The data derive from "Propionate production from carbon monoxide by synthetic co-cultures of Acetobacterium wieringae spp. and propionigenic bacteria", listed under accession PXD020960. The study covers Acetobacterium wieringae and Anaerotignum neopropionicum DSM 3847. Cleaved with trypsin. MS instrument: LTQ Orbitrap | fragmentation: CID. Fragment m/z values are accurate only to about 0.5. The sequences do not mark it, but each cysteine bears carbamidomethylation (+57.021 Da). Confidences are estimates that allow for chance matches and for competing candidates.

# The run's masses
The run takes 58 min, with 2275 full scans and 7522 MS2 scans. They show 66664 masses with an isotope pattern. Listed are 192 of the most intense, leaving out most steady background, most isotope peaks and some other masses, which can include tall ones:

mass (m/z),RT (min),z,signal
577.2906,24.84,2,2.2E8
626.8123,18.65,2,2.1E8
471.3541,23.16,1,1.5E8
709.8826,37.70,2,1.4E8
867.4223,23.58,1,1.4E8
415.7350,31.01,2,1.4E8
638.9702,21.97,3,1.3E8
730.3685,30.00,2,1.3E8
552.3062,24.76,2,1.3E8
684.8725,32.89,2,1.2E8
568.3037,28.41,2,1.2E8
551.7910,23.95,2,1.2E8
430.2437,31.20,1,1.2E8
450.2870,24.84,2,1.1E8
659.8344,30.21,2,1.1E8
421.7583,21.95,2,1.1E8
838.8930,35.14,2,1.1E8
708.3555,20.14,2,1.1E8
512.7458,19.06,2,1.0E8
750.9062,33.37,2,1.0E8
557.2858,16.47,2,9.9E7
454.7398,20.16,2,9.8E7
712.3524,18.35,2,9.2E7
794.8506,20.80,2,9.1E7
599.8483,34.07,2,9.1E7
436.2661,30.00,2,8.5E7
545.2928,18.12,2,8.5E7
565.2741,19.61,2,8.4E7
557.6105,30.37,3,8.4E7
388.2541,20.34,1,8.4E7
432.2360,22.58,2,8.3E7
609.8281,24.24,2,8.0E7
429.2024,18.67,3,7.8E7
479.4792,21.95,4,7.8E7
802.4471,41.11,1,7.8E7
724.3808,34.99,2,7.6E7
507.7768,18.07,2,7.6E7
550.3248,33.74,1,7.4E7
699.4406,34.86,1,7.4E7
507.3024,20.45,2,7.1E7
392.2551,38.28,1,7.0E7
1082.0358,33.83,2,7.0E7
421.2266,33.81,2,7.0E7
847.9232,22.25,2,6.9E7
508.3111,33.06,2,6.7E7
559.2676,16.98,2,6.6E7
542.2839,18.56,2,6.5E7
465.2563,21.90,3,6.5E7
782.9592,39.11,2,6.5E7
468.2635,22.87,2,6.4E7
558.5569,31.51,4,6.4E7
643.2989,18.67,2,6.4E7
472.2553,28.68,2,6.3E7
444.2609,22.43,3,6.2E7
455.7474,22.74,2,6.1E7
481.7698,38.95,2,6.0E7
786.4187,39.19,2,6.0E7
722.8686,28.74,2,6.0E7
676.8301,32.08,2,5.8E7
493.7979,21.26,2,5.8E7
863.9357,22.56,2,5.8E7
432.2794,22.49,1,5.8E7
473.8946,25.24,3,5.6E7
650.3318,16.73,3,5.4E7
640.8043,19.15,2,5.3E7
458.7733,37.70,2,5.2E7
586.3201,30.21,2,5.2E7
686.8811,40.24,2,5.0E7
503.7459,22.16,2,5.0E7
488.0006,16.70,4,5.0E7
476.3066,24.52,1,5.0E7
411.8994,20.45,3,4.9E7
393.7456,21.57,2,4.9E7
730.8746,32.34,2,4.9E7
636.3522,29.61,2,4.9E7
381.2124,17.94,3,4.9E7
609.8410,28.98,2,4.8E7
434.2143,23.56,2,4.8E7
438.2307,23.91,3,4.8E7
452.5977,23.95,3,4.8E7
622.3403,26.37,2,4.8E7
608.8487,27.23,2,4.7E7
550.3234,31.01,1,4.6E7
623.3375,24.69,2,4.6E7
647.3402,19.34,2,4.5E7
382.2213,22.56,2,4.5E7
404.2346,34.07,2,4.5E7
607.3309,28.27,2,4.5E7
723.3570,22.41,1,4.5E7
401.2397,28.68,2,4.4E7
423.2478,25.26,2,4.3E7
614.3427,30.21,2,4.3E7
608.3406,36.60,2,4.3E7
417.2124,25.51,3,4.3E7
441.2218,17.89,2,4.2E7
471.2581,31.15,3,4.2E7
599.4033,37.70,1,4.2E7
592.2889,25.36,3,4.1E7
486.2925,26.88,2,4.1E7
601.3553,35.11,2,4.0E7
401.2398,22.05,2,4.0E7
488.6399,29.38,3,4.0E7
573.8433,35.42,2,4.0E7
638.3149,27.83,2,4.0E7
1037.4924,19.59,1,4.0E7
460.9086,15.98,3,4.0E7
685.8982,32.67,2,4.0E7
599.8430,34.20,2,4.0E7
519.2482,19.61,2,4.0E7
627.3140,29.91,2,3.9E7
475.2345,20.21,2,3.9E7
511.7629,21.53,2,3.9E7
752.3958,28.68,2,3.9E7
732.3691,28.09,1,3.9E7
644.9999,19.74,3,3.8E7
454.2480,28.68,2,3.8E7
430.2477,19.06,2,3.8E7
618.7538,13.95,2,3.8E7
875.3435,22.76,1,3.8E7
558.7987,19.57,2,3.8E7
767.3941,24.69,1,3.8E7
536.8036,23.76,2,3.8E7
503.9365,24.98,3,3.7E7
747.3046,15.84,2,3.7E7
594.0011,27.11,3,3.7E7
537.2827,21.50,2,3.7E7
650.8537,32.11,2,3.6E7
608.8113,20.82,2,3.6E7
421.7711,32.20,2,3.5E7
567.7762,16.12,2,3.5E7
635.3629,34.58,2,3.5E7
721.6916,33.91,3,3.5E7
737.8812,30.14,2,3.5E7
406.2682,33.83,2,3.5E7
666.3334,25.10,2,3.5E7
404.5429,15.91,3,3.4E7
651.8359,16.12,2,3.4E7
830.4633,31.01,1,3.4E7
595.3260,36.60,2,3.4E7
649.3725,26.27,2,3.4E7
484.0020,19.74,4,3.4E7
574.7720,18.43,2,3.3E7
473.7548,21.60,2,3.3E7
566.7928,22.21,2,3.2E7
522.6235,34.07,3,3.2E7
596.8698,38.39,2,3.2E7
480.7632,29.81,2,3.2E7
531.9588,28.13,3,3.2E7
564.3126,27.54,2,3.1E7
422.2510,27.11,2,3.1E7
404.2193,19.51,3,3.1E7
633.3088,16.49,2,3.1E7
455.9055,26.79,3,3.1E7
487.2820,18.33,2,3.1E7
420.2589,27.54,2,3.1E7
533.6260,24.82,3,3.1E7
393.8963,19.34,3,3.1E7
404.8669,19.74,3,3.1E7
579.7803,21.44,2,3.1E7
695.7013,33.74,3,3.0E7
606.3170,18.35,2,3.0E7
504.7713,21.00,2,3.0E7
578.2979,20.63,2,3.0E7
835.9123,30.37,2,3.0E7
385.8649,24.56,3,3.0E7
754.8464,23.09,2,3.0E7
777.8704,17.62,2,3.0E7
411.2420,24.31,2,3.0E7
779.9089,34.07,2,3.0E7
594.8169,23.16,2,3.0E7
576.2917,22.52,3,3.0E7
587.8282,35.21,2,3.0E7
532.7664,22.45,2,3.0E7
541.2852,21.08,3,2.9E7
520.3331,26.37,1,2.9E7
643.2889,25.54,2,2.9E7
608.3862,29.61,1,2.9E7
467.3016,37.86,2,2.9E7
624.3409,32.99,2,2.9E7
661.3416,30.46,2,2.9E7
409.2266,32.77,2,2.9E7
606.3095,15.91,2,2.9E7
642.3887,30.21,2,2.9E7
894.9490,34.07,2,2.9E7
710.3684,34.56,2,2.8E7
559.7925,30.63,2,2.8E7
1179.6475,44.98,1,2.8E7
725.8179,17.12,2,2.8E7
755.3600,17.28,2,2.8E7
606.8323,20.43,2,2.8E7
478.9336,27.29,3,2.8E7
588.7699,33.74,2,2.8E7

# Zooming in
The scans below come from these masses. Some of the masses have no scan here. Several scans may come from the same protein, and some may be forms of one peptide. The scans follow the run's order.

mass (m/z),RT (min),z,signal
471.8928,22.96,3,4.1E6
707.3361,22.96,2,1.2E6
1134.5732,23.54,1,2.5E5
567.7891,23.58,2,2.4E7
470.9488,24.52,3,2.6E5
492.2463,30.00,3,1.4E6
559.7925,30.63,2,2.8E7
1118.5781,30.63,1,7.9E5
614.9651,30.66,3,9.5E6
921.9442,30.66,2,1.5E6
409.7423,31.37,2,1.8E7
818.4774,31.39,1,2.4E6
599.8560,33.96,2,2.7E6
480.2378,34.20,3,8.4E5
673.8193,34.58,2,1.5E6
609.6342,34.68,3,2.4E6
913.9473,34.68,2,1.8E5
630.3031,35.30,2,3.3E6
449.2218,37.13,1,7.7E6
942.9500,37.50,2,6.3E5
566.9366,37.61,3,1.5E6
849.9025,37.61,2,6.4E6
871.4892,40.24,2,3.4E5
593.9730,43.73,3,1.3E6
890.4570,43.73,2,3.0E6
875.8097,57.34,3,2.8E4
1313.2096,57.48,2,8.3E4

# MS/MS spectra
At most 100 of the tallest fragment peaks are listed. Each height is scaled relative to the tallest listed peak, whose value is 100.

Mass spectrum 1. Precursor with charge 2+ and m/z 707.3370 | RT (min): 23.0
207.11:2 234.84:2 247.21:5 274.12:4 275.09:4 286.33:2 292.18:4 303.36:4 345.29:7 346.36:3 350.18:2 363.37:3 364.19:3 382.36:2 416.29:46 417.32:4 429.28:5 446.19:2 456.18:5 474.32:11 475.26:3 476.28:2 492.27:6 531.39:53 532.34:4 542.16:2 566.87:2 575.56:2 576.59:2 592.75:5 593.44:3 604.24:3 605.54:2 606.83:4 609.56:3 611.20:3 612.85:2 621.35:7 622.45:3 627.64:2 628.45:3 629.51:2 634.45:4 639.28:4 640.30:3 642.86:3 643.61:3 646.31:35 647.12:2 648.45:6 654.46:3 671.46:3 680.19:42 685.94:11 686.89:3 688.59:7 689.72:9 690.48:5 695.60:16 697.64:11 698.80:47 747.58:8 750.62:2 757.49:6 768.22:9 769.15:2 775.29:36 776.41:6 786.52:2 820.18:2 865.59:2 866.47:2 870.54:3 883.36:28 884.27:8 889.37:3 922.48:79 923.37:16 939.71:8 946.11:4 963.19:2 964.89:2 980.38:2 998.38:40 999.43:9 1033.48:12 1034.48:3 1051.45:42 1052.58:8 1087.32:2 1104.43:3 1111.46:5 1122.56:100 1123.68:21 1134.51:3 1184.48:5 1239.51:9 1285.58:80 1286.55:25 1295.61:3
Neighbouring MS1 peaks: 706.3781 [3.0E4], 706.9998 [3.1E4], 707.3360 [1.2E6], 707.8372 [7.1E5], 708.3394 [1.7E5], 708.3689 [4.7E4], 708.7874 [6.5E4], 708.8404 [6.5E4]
Labelled peaks: 416.29 y3+ +IQR, 531.39 y4+ +D, 646.31 y5+ +D, 775.29 y6+ +E, 922.48 y7+ +F, 1051.45 y8+ +E, 1122.56 y9+ +A, 1285.58 y10+ +Y, 292.18 b2+ +KY, 492.27 b4+ +AE, 639.28 b5+ +F, 768.22 b6+ +E, 883.36 b7+ +D, 998.38 b8+ +D, 1111.46 b9+ +I, 1239.51 b10+ +Q, 1033.48 y8-H2O+, 1104.43 y9-H2O+, 274.12 b2-H2O+, 474.32 b4-H2O+, 621.35 b5-H2O+, 980.38 b8-H2O+, 698.80 precursor-H2O++, 417.32 y3+ isotope, 532.34 y4+ isotope, 622.45 b5-H2O+ isotope, 647.12 y5+ isotope, 769.15 b6+ isotope, 776.41 y6+ isotope, 884.27 b7+ isotope, 923.37 y7+ isotope, 999.43 b8+ isotope, 1052.58 y8+ isotope, 1123.68 y9+ isotope, 1286.55 y10+ isotope
Best candidate: KYAEFEDDIQR (confidence 0.99)

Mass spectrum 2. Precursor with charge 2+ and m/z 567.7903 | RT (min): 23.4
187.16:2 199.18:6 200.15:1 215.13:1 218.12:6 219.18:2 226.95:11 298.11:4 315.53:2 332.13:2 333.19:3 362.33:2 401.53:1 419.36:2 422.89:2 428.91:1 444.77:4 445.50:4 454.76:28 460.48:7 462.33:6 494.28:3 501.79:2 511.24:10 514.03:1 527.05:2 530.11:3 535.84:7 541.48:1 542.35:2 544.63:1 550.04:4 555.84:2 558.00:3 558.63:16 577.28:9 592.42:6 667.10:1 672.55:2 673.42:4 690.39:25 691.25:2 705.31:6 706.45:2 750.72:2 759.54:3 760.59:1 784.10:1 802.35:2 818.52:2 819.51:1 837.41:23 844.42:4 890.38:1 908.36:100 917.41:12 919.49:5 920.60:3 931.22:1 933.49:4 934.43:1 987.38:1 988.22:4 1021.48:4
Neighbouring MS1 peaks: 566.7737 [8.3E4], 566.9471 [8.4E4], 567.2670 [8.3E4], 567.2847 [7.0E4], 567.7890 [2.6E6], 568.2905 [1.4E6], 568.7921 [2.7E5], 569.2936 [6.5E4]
Labelled peaks: 218.12 y2+ +AK, 333.19 y3+ +D, 462.33 y4+ +E, 577.28 y5+ +D, 690.39 y6+ +I, 837.41 y7+ +M[Oxidation], 908.36 y8+ +A, 454.76 y8++, 1021.48 y9+ +L, 511.24 y9++, 226.95 b2+ +LL, 298.11 b3+ +A, 673.42 b6+ +M[Oxidation]ID, 802.35 b7+ +E, 917.41 b8+ +D, 199.18 a2+, 691.25 y6+ isotope
Best candidate: LLAM[Oxidation]IDEDAK (confidence 0.99)

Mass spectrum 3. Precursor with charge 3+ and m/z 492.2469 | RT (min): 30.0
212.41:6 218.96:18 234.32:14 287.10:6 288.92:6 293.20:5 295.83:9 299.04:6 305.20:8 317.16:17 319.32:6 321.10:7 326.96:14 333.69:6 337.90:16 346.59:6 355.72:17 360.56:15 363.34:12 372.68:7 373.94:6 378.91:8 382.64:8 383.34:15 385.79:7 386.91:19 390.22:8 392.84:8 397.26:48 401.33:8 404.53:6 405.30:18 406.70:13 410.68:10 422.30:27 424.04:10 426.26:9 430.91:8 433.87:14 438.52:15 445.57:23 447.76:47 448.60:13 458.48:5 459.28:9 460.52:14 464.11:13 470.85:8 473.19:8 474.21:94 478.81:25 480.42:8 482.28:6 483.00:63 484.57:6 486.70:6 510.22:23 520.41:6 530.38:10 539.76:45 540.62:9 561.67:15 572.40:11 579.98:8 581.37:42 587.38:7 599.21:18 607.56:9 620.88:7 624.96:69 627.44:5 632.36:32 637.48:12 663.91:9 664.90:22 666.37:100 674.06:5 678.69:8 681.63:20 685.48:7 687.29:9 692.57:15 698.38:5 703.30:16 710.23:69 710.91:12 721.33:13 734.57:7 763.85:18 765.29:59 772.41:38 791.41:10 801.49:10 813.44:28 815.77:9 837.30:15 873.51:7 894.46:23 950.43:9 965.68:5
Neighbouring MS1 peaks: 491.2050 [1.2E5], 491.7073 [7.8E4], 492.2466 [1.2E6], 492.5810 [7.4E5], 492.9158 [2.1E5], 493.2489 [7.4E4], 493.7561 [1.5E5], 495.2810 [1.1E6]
Labelled peaks: 234.32 y2+ +SK, 397.26 y3+ +Y, 510.22 y4+ +L, 581.37 y5+ +A, 355.72 y6++ +E, 405.30 y7++ +V, 478.81 y8++ +F, 674.06 y11++ +CTE, 390.22 b3+ +KCT, 666.37 b5+ +EF, 333.69 b5++, 765.29 b6+ +V, 383.34 b6++, 894.46 b7+ +E, 447.76 b7++, 483.00 b8++ +A, 539.76 b9++ +L, 664.90 b11++ or y11-H2O++
Best candidate: KCTEFVEALYSK (confidence 0.99)

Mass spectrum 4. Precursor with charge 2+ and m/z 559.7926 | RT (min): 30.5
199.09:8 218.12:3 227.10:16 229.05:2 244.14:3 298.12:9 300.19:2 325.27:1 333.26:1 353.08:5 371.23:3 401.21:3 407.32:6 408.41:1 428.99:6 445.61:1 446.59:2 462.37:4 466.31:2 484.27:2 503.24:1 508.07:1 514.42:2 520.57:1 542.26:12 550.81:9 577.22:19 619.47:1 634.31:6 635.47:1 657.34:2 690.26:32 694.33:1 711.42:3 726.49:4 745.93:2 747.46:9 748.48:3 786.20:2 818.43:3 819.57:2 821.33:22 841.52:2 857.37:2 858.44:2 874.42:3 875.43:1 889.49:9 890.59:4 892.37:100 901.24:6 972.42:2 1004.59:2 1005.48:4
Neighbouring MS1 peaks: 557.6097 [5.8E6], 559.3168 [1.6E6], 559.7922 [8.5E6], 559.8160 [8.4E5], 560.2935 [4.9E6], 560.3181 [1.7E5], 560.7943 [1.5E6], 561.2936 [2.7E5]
Relative to scan 2, the neutral mass is about 16.00 Da lighter. The peaks in common include that scan's b2+, b3+, y2+, y5+ and y6+. Moved by the same mass: scan 2's b6+ to 657.34, b8+ to 901.24, y7+ to 821.33, y8+ to 892.37, y9+ to 1005.48.
Labelled peaks: 218.12 y2+ +AK, 577.22 y5+ +DED, 690.26 y6+ +I, 821.33 y7+ +M, 892.37 y8+ +A, 1005.48 y9+ +L, 227.10 b2+ +LL, 298.12 b3+ +A, 542.26 b5+ +MI, 657.34 b6+ +D, 901.24 b8+ +ED, 972.42 b9+ +A, 874.42 y8-H2O+, 199.09 a2+, 401.21 a4+, 550.81 precursor-H2O++, 875.43 y8-H2O+ isotope
Best candidate: LLAMIDEDAK (confidence 0.99)

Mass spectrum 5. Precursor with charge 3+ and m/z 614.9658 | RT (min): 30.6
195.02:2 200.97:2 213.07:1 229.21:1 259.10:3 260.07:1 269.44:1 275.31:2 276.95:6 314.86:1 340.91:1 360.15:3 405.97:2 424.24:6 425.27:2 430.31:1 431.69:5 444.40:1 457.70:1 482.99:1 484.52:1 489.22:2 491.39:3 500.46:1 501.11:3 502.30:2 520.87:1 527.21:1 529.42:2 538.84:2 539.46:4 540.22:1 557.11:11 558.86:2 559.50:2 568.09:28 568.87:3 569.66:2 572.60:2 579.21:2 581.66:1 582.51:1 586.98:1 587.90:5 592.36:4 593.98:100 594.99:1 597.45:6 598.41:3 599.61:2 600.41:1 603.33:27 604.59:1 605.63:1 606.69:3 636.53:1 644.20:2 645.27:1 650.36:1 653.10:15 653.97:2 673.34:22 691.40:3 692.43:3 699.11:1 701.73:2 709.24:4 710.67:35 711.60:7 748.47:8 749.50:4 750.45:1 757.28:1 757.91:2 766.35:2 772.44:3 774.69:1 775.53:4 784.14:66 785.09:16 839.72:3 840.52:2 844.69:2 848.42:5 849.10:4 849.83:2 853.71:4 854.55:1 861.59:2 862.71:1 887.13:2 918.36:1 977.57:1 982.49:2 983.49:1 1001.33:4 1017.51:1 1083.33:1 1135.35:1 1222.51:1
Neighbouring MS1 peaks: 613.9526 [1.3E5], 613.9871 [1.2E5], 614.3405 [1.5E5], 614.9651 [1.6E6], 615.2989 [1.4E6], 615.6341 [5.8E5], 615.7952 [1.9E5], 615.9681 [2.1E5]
Labelled peaks: 275.31 y2+ +KK, 491.39 y4+ +SE, 748.47 y7+ +GSI, 861.59 y8+ +L, 568.09 y11++ +GTD, 653.10 y13++ +AV, 710.67 y14++ +D, 784.14 y15++ +F, 848.42 y16++ +E, 276.95 b2+ +M[Oxidation]E, 424.24 b3+ +F, 709.24 b6+ +DAV, 673.34 y6-H2O+, 259.10 b2-H2O+, 425.27 b3+ isotope, 749.50 y7+ isotope, 862.71 y8+ isotope
Best candidate: M[Oxidation]EFDAVGTDLGSISEKK (confidence 0.99)

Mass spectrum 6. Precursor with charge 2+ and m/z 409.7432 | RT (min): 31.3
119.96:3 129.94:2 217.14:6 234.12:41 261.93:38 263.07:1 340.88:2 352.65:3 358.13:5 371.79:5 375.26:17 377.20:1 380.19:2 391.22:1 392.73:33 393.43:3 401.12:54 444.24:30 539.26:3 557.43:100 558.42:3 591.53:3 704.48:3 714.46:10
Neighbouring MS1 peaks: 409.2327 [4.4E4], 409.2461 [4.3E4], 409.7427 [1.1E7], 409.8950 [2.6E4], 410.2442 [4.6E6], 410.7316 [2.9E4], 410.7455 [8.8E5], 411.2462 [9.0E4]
Labelled peaks: 444.24 y4+, 557.43 y5+ +L, 704.48 y6+ +F, 352.65 y6++, 261.93 b2+ +NF, 375.26 b3+ +L, 217.14 y2-NH3+, 539.26 y5-H2O+, 358.13 b3-NH3+, 234.12 y2+ or a2+, 401.12 precursor-H2O++, 119.96 imm F, 558.42 y5+ isotope
Best candidate: NFLPLSK (confidence 0.98)

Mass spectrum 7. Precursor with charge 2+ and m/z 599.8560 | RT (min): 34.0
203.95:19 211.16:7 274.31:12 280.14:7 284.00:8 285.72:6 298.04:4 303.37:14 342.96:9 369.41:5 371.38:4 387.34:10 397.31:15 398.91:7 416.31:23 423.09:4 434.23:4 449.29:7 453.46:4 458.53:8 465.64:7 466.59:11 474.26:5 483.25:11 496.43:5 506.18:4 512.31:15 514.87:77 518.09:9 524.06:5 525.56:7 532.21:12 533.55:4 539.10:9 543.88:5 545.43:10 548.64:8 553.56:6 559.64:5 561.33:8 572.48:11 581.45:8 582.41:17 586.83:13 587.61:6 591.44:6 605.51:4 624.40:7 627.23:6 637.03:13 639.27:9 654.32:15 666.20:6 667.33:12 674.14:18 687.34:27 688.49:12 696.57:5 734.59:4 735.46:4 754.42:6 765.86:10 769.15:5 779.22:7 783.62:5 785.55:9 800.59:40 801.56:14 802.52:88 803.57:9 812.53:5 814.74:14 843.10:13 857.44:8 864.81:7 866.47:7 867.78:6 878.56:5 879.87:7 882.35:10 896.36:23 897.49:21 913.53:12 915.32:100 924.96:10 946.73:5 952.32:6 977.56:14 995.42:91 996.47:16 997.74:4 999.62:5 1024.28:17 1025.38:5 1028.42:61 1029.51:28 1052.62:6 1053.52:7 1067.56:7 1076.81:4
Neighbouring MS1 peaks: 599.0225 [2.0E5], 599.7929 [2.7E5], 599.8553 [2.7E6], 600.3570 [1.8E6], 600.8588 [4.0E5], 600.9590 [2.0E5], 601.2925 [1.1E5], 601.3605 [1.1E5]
Labelled peaks: 203.95 y2+ +GK, 416.31 y4+ +LV, 545.43 y5+ +E, 674.14 y6+ +E, 802.52 y7+ +Q, 915.32 y8+ +L, 1028.42 y9+ +L, 514.87 y9++, 284.00 b3+ +AVL, 397.31 b4+ +L, 654.32 b6+ +QE, 896.36 b8+ +EL, 995.42 b9+ +V, 1052.62 b10+ +G, 977.56 b9-H2O+, 803.57 y7+ isotope, 996.47 b9+ isotope, 1029.51 y9+ isotope
Best candidate: AVLLQEELVGK (confidence 0.99)

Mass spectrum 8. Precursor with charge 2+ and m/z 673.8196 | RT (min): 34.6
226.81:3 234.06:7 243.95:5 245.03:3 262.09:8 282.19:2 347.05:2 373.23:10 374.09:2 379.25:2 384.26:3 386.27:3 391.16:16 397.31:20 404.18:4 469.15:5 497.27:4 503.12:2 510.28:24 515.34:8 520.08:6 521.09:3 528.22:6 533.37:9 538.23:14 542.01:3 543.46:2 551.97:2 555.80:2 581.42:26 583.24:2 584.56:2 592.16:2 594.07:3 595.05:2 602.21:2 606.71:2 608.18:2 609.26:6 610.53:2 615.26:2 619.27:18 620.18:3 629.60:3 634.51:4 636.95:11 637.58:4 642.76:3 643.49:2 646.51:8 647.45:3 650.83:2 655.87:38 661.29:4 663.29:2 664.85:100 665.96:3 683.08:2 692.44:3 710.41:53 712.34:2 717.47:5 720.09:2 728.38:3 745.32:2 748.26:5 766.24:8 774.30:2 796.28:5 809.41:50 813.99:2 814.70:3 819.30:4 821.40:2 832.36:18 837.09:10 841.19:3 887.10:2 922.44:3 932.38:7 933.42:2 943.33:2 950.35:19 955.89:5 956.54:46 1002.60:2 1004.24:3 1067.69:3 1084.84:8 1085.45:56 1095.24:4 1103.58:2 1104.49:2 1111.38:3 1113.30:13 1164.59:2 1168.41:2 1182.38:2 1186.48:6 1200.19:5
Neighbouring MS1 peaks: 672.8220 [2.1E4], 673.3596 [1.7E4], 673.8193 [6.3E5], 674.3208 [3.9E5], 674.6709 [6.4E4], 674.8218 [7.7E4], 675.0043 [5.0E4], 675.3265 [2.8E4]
Compared with scan 3, the neutral mass is about 128.09 Da lighter. Shared peaks include that scan's y3+, y4+ and y5+. Moved by the same mass: scan 3's b3+ to 262.09 (b2+ here), b5+ to 538.23 (b4+ here), b7+ to 766.24 (b6+ here).
Labelled peaks: 397.31 y3+ +YSK, 510.28 y4+ +L, 581.42 y5+ +A, 710.41 y6+ +E, 809.41 y7+ +V, 956.54 y8+ +F, 1085.45 y9+ +E, 1186.48 y10+ +T, 262.09 b2+ +CT, 391.16 b3+ +E, 538.23 b4+ +F, 766.24 b6+ +VE, 837.09 b7+ +A, 950.35 b8+ +L, 1113.30 b9+ +Y, 379.25 y3-H2O+, 692.44 y6-H2O+, 243.95 b2-H2O+, 373.23 b3-H2O+, 520.08 b4-H2O+, 619.27 b5-H2O+, 748.26 b6-H2O+, 819.30 b7-H2O+, 932.38 b8-H2O+, 664.85 precursor-H2O++, 374.09 b3-H2O+ isotope, 620.18 b5-H2O+ isotope, 933.42 b8-H2O+ isotope
Best candidate: CTEFVEALYSK (confidence 0.99)

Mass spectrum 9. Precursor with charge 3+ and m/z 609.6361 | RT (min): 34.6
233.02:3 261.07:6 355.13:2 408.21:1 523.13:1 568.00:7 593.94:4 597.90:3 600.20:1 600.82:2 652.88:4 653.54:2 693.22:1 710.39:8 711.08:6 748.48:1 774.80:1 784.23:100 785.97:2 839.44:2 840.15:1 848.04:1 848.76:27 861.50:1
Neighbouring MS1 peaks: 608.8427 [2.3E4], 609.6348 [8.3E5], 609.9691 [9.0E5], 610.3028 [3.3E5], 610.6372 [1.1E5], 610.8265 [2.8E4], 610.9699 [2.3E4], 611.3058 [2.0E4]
Compared with scan 5, this peptide measures about 15.99 Da lighter. Recurring here: scan 5's y8+, y11++, y13++, y14++, y15++ and y16++. Moved by the same mass: scan 5's b2+ to 261.07.
Labelled peaks: 861.50 y8+, 568.00 y11++ +GTD, 652.88 y13++ +AV, 710.39 y14++ +D, 784.23 y15++ +F, 848.76 y16++ +E, 261.07 b2+ +ME, 839.44 y16-H2O++, 233.02 a2+
Best candidate: MEFDAVGTDLGSISEKK (confidence 0.99)

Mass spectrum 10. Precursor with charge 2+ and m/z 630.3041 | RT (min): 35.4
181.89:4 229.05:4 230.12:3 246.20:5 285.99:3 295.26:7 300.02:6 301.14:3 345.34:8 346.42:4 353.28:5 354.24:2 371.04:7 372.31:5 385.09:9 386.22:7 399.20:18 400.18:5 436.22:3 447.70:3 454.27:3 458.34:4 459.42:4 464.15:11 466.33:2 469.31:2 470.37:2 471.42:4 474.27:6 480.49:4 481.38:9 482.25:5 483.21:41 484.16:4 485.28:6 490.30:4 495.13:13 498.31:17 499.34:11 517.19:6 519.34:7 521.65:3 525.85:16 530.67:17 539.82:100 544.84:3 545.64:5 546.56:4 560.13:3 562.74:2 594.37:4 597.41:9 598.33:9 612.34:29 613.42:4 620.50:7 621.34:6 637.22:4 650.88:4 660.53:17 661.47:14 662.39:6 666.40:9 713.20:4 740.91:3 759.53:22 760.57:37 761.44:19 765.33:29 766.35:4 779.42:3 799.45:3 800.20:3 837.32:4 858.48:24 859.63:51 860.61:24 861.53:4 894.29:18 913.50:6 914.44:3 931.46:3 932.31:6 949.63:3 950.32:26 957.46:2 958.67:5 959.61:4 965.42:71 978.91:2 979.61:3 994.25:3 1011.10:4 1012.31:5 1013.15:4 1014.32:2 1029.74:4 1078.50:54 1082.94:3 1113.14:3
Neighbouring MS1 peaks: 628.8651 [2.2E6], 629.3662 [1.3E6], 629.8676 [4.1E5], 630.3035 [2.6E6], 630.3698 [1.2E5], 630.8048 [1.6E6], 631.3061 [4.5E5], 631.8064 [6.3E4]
Against scan 3, the neutral mass is about 215.13 Da lighter. The peaks in common include scan 3's b5+, b6+, b7+, b8++ and b9++. Moved by the same mass: scan 3's y4+ to 295.26 (y2+ here).
Labelled peaks: 295.26 y2+ +LY, 495.13 y4+ +EA, 594.37 y5+ +V, 519.34 b4+, 666.40 b5+ +F, 765.33 b6+ +V, 894.29 b7+ +E, 965.42 b8+ +A, 483.21 b8++, 1078.50 b9+ +L, 539.82 b9++, 766.35 b6+ isotope
Best candidate: KCTEFVEALY (confidence 0.98)

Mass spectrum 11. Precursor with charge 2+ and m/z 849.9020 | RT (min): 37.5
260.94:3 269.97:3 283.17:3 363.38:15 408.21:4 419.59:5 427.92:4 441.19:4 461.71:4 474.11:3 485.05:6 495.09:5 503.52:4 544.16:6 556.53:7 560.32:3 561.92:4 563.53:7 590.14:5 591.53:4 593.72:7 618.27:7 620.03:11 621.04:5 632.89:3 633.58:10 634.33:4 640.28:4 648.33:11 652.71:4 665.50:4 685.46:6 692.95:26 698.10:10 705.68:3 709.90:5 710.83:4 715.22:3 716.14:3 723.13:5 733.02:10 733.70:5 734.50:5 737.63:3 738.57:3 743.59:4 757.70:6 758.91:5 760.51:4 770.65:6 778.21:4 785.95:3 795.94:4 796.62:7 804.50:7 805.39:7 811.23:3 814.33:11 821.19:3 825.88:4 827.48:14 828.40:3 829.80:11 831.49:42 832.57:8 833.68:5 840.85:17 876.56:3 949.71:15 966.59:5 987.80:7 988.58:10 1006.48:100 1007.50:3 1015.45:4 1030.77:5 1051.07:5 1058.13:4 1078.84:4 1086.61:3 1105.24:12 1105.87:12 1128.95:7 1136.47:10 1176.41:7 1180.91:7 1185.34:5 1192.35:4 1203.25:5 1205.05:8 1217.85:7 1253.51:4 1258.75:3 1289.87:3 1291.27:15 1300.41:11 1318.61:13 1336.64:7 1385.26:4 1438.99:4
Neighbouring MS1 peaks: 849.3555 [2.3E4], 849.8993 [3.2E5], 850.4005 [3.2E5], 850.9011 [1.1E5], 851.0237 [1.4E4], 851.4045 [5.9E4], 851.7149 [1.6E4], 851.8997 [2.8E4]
Labelled peaks: 620.03 y6+, 733.02 y7+ +L, 1006.48 y10+ +GTD, 1105.24 y11+ +V, 1176.41 y12+ +A, 1291.27 y13+ +D, 260.94 b2+ +ME, 692.95 b6+, 1136.47 b11+, 715.22 y7-H2O+, 1318.61 b13-H2O+, 495.09 a4+, 840.85 precursor-H2O++, 621.04 y6+ isotope, 1007.50 y10+ isotope
Best candidate: MEFDAVGTDLGSISEK (confidence 0.99)

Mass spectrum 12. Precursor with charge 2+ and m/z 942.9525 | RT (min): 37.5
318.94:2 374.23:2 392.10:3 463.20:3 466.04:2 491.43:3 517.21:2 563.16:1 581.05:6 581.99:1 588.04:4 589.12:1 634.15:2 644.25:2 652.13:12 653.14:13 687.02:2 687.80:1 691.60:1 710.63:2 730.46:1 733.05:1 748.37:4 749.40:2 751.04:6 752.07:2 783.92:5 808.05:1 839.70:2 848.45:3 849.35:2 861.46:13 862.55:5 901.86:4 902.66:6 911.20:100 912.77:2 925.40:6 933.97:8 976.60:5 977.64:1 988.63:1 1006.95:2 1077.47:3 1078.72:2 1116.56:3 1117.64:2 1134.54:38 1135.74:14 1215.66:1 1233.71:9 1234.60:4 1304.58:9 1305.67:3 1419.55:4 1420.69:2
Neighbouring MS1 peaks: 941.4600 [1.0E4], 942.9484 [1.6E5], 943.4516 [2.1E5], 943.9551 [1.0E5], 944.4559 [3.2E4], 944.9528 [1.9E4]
Compared with scan 5, the neutral mass is about 42.01 Da heavier. Shared peaks include scan 5's y7+, y8+, y13++, y15++ and y16++. Shifted by that mass: scan 5's b3+ to 466.04.
Labelled peaks: 748.37 y7+, 861.46 y8+ +L, 1077.47 y10+ +TD, 1134.54 y11+ +G, 1233.71 y12+ +V, 1304.58 y13+ +A, 653.14 y13++, 1419.55 y14+ +D, 783.92 y15++ +F, 848.45 y16++ +E, 466.04 b3+ +[Acetyl]-M[Oxidation]EF, 581.05 b4+ +D, 652.13 b5+ +A, 1116.56 y11-H2O+, 634.15 b5-H2O+, 933.97 precursor-H2O++, 581.99 b4+ isotope, 749.40 y7+ isotope, 862.55 y8+ isotope, 1117.64 y11-H2O+ isotope, 1135.74 y11+ isotope, 1234.60 y12+ isotope, 1305.67 y13+ isotope, 1420.69 y14+ isotope
Best candidate: [Acetyl]-M[Oxidation]EFDAVGTDLGSISEKK (confidence 0.99)

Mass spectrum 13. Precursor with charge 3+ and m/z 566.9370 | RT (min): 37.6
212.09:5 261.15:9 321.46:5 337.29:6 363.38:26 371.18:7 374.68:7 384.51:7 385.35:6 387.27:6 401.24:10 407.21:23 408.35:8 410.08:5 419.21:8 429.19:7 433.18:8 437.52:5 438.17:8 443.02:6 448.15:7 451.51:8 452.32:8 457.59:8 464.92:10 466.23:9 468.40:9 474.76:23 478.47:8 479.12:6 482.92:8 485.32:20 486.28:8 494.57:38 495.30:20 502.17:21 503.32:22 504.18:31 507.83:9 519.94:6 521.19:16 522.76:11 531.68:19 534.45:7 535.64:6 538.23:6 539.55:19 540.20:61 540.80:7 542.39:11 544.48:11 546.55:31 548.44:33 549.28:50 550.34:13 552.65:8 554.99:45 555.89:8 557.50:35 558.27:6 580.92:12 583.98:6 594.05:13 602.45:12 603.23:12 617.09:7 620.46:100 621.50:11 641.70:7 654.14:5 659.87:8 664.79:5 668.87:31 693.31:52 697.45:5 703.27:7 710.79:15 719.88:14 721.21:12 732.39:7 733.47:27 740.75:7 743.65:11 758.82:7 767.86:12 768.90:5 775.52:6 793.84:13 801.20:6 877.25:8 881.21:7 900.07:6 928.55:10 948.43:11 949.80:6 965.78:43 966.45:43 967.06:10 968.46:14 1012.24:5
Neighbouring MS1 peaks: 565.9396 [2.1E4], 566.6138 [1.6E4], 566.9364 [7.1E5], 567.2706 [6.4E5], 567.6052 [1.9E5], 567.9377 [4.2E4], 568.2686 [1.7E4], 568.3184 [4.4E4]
The same neutral mass as scan 11, in a different charge state and at about the same time. Recurring here: scan 11's b2+, b6+, y6+ and y7+.
Labelled peaks: 363.38 y3+ +SEK, 620.46 y6+ +GSI, 733.47 y7+ +L, 504.18 y10++ +GTD, 719.88 y14++, 261.15 b2+ +ME, 693.31 b6+, 966.45 b9+ +GTD, 540.20 b10++ +L, 668.87 b13++ +GSI, 544.48 y11-H2O++, 732.39 b7-H2O+, 948.43 b9-H2O+, 659.87 b13-H2O++, 767.86 b15-H2O++, 621.50 y6+ isotope
Best candidate: MEFDAVGTDLGSISEK (confidence 0.99)

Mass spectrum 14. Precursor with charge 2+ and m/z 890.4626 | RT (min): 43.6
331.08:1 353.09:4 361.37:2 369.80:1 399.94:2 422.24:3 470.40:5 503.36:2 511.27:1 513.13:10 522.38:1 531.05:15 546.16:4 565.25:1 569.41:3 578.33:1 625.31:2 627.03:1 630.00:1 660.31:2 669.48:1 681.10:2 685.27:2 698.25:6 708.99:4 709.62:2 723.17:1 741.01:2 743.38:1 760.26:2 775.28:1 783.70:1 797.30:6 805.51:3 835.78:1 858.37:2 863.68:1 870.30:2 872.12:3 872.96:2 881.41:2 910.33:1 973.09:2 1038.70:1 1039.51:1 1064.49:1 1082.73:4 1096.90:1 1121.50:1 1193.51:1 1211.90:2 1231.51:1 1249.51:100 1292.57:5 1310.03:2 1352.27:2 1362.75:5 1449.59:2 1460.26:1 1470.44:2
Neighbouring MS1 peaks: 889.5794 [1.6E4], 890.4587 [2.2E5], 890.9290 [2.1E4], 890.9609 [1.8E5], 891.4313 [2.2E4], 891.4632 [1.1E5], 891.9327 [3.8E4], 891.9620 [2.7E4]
Labelled peaks: 470.40 y3+ +CYK, 569.41 y4+ +V, 698.25 y5+ +E, 797.30 y6+ +V, 1249.51 y10+, 1362.75 y11+ +I, 805.51 y13++ +CS, 531.05 b5+, 1082.73 b10+, 513.13 b5-H2O+, 1292.57 b12-H2O+, 503.36 a5+, 881.41 precursor-H2O++
Best candidate: VACSIPLEIVEVCYK (confidence 0.90)

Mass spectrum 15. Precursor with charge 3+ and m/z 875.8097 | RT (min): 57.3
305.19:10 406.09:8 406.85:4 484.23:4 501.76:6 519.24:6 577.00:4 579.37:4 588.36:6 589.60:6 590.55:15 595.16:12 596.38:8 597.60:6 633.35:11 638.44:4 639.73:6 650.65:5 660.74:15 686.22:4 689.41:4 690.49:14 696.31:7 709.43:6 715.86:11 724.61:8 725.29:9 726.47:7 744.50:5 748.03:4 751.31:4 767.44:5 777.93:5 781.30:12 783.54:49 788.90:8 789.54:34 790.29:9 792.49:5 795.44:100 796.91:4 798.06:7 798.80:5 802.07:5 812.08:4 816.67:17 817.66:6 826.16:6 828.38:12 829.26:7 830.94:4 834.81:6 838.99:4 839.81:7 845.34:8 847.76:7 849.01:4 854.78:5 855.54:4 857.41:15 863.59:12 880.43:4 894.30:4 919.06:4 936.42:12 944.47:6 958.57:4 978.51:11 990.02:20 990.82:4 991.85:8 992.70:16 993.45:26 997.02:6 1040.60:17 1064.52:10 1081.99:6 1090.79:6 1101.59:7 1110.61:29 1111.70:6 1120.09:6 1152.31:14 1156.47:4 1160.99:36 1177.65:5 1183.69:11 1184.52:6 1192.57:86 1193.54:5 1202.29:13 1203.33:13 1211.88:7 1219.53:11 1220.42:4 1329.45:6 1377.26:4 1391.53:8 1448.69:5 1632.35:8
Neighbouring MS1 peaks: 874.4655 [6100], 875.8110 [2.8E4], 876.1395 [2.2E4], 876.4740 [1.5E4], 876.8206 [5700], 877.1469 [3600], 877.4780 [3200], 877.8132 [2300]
Labelled peaks: 305.19 y3+ +TGK, 406.09 y4+ +T, 633.35 y6+ +NL, 690.49 y7+ +G, 789.54 y8+ +V, 936.42 y9+ +M[Oxidation], 993.45 y10+ +G, 1064.52 y11+ +A, 1177.65 y12+ +L, 788.90 y17++, 1192.57 y28++, 638.44 b9+, 709.43 b10+ +A, 992.70 b13+ +ALV, 1219.53 b16+ +GAV, 689.41 b18++ +GT, 725.29 b19++ +A, 919.06 b23++, 1110.61 b27++, 1160.99 b28++ +T, 1211.88 b29++ +T, 1183.69 y28-H2O++, 1152.31 b28-H2O++, 1220.42 b16+ isotope
Best candidate: AAVPGGGGAAALVGAVGTALAGM[Oxidation]VGNLTTGK (confidence 0.99)

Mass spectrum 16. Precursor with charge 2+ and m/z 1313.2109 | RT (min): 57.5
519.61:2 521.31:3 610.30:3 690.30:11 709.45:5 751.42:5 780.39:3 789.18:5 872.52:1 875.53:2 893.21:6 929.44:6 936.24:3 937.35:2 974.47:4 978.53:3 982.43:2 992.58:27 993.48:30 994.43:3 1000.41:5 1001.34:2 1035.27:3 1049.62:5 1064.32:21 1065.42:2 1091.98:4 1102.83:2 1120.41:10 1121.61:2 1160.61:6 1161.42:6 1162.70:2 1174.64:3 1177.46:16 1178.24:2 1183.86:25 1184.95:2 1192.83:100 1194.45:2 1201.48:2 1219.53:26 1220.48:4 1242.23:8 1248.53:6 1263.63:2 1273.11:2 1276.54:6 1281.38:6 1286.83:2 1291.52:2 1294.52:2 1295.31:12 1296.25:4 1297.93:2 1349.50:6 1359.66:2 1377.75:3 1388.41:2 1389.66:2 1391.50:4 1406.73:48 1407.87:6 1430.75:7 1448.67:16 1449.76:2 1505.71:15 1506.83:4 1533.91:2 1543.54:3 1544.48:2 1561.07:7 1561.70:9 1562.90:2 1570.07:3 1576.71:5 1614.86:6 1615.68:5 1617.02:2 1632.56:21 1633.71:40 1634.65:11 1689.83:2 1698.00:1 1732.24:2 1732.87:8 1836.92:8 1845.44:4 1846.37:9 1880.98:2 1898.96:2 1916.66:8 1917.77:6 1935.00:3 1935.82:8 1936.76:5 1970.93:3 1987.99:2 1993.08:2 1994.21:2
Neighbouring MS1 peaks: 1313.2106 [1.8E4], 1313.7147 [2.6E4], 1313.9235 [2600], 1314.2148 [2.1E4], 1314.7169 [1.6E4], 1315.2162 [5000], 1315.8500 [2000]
The same neutral mass as scan 15, in a different charge state and at about the same time. The peaks in common include that scan's b13+, b16+, y7+, y9+, y10+, y11+, y12+ and y28++.
Labelled peaks: 690.30 y7+, 936.24 y9+ +M[Oxidation]V, 993.48 y10+ +G, 1064.32 y11+ +A, 1177.46 y12+ +L, 1248.53 y13+ +A, 1349.50 y14+ +T, 1406.73 y15+ +G, 1505.71 y16+ +V, 1576.71 y17+ +A, 1633.71 y18+ +G, 1732.87 y19+ +V, 1916.66 y21+ +AL, 1192.83 y28++, 1242.23 y29++ +V, 780.39 b11+, 893.21 b12+ +L, 992.58 b13+ +V, 1120.41 b15+ +GA, 1219.53 b16+ +V, 1276.54 b17+ +G, 1377.75 b18+ +T, 1448.67 b19+ +A, 1561.70 b20+ +L, 1632.56 b21+ +A, 1689.83 b22+ +G, 1836.92 b23+ +M[Oxidation], 1935.82 b24+ +V, 1160.61 y12-NH3+, 1898.96 y21-H2O+, 1970.93 y22-NH3+, 974.47 b13-H2O+, 1359.66 b18-H2O+, 1430.75 b19-H2O+, 1614.86 b21-H2O+, 610.30 a9+, 1065.42 y11+ isotope, 1220.48 b16+ isotope, 1407.87 y15+ isotope, 1449.76 b19+ isotope, 1506.83 y16+ isotope, 1562.90 b20+ isotope, 1634.65 y18+ isotope, 1936.76 b24+ isotope
Best candidate: AAVPGGGGAAALVGAVGTALAGM[Oxidation]VGNLTTGK (confidence 0.99)

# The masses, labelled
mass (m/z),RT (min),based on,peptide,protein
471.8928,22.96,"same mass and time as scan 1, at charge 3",KYAEFEDDIQR,fchA
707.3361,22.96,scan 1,KYAEFEDDIQR,fchA
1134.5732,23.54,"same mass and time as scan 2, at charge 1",LLAM[Oxidation]IDEDAK,fchA
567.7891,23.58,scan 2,LLAM[Oxidation]IDEDAK,fchA
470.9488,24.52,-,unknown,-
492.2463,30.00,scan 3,KCTEFVEALYSK,fchA
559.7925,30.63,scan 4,LLAMIDEDAK,fchA
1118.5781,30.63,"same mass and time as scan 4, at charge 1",LLAMIDEDAK,fchA
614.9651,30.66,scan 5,M[Oxidation]EFDAVGTDLGSISEKK,fchA
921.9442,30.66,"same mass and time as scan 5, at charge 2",M[Oxidation]EFDAVGTDLGSISEKK,fchA
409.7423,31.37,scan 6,NFLPLSK,fchA
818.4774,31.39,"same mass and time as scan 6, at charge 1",NFLPLSK,fchA
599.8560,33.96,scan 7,AVLLQEELVGK,fchA
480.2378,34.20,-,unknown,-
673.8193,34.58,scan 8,CTEFVEALYSK,fchA
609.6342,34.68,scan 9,MEFDAVGTDLGSISEKK,fchA
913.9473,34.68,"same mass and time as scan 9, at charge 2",MEFDAVGTDLGSISEKK,fchA
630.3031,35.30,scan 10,KCTEFVEALY,fchA
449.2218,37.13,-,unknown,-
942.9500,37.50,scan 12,[Acetyl]-M[Oxidation]EFDAVGTDLGSISEKK,fchA
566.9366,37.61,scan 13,MEFDAVGTDLGSISEK,fchA
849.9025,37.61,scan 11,MEFDAVGTDLGSISEK,fchA
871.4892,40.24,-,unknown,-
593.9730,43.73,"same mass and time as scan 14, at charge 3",VACSIPLEIVEVCYK,fchA
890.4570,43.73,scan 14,VACSIPLEIVEVCYK,fchA
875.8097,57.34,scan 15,AAVPGGGGAAALVGAVGTALAGM[Oxidation]VGNLTTGK,fchA
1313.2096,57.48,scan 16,AAVPGGGGAAALVGAVGTALAGM[Oxidation]VGNLTTGK,fchA

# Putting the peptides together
- Scans 1, 2, 3, 4, 5, 6, 7, 8, 9, 10, 11, 12, 13, 14, 15 and 16: 11 peptides of Cyclodeaminase/cyclohydrolase family protein (fchA, A0A1F2PCK9, Acetobacterium wieringae). These scans cover residues 1-59, 61-71, 83-99 and 124-149 of its 219 residues.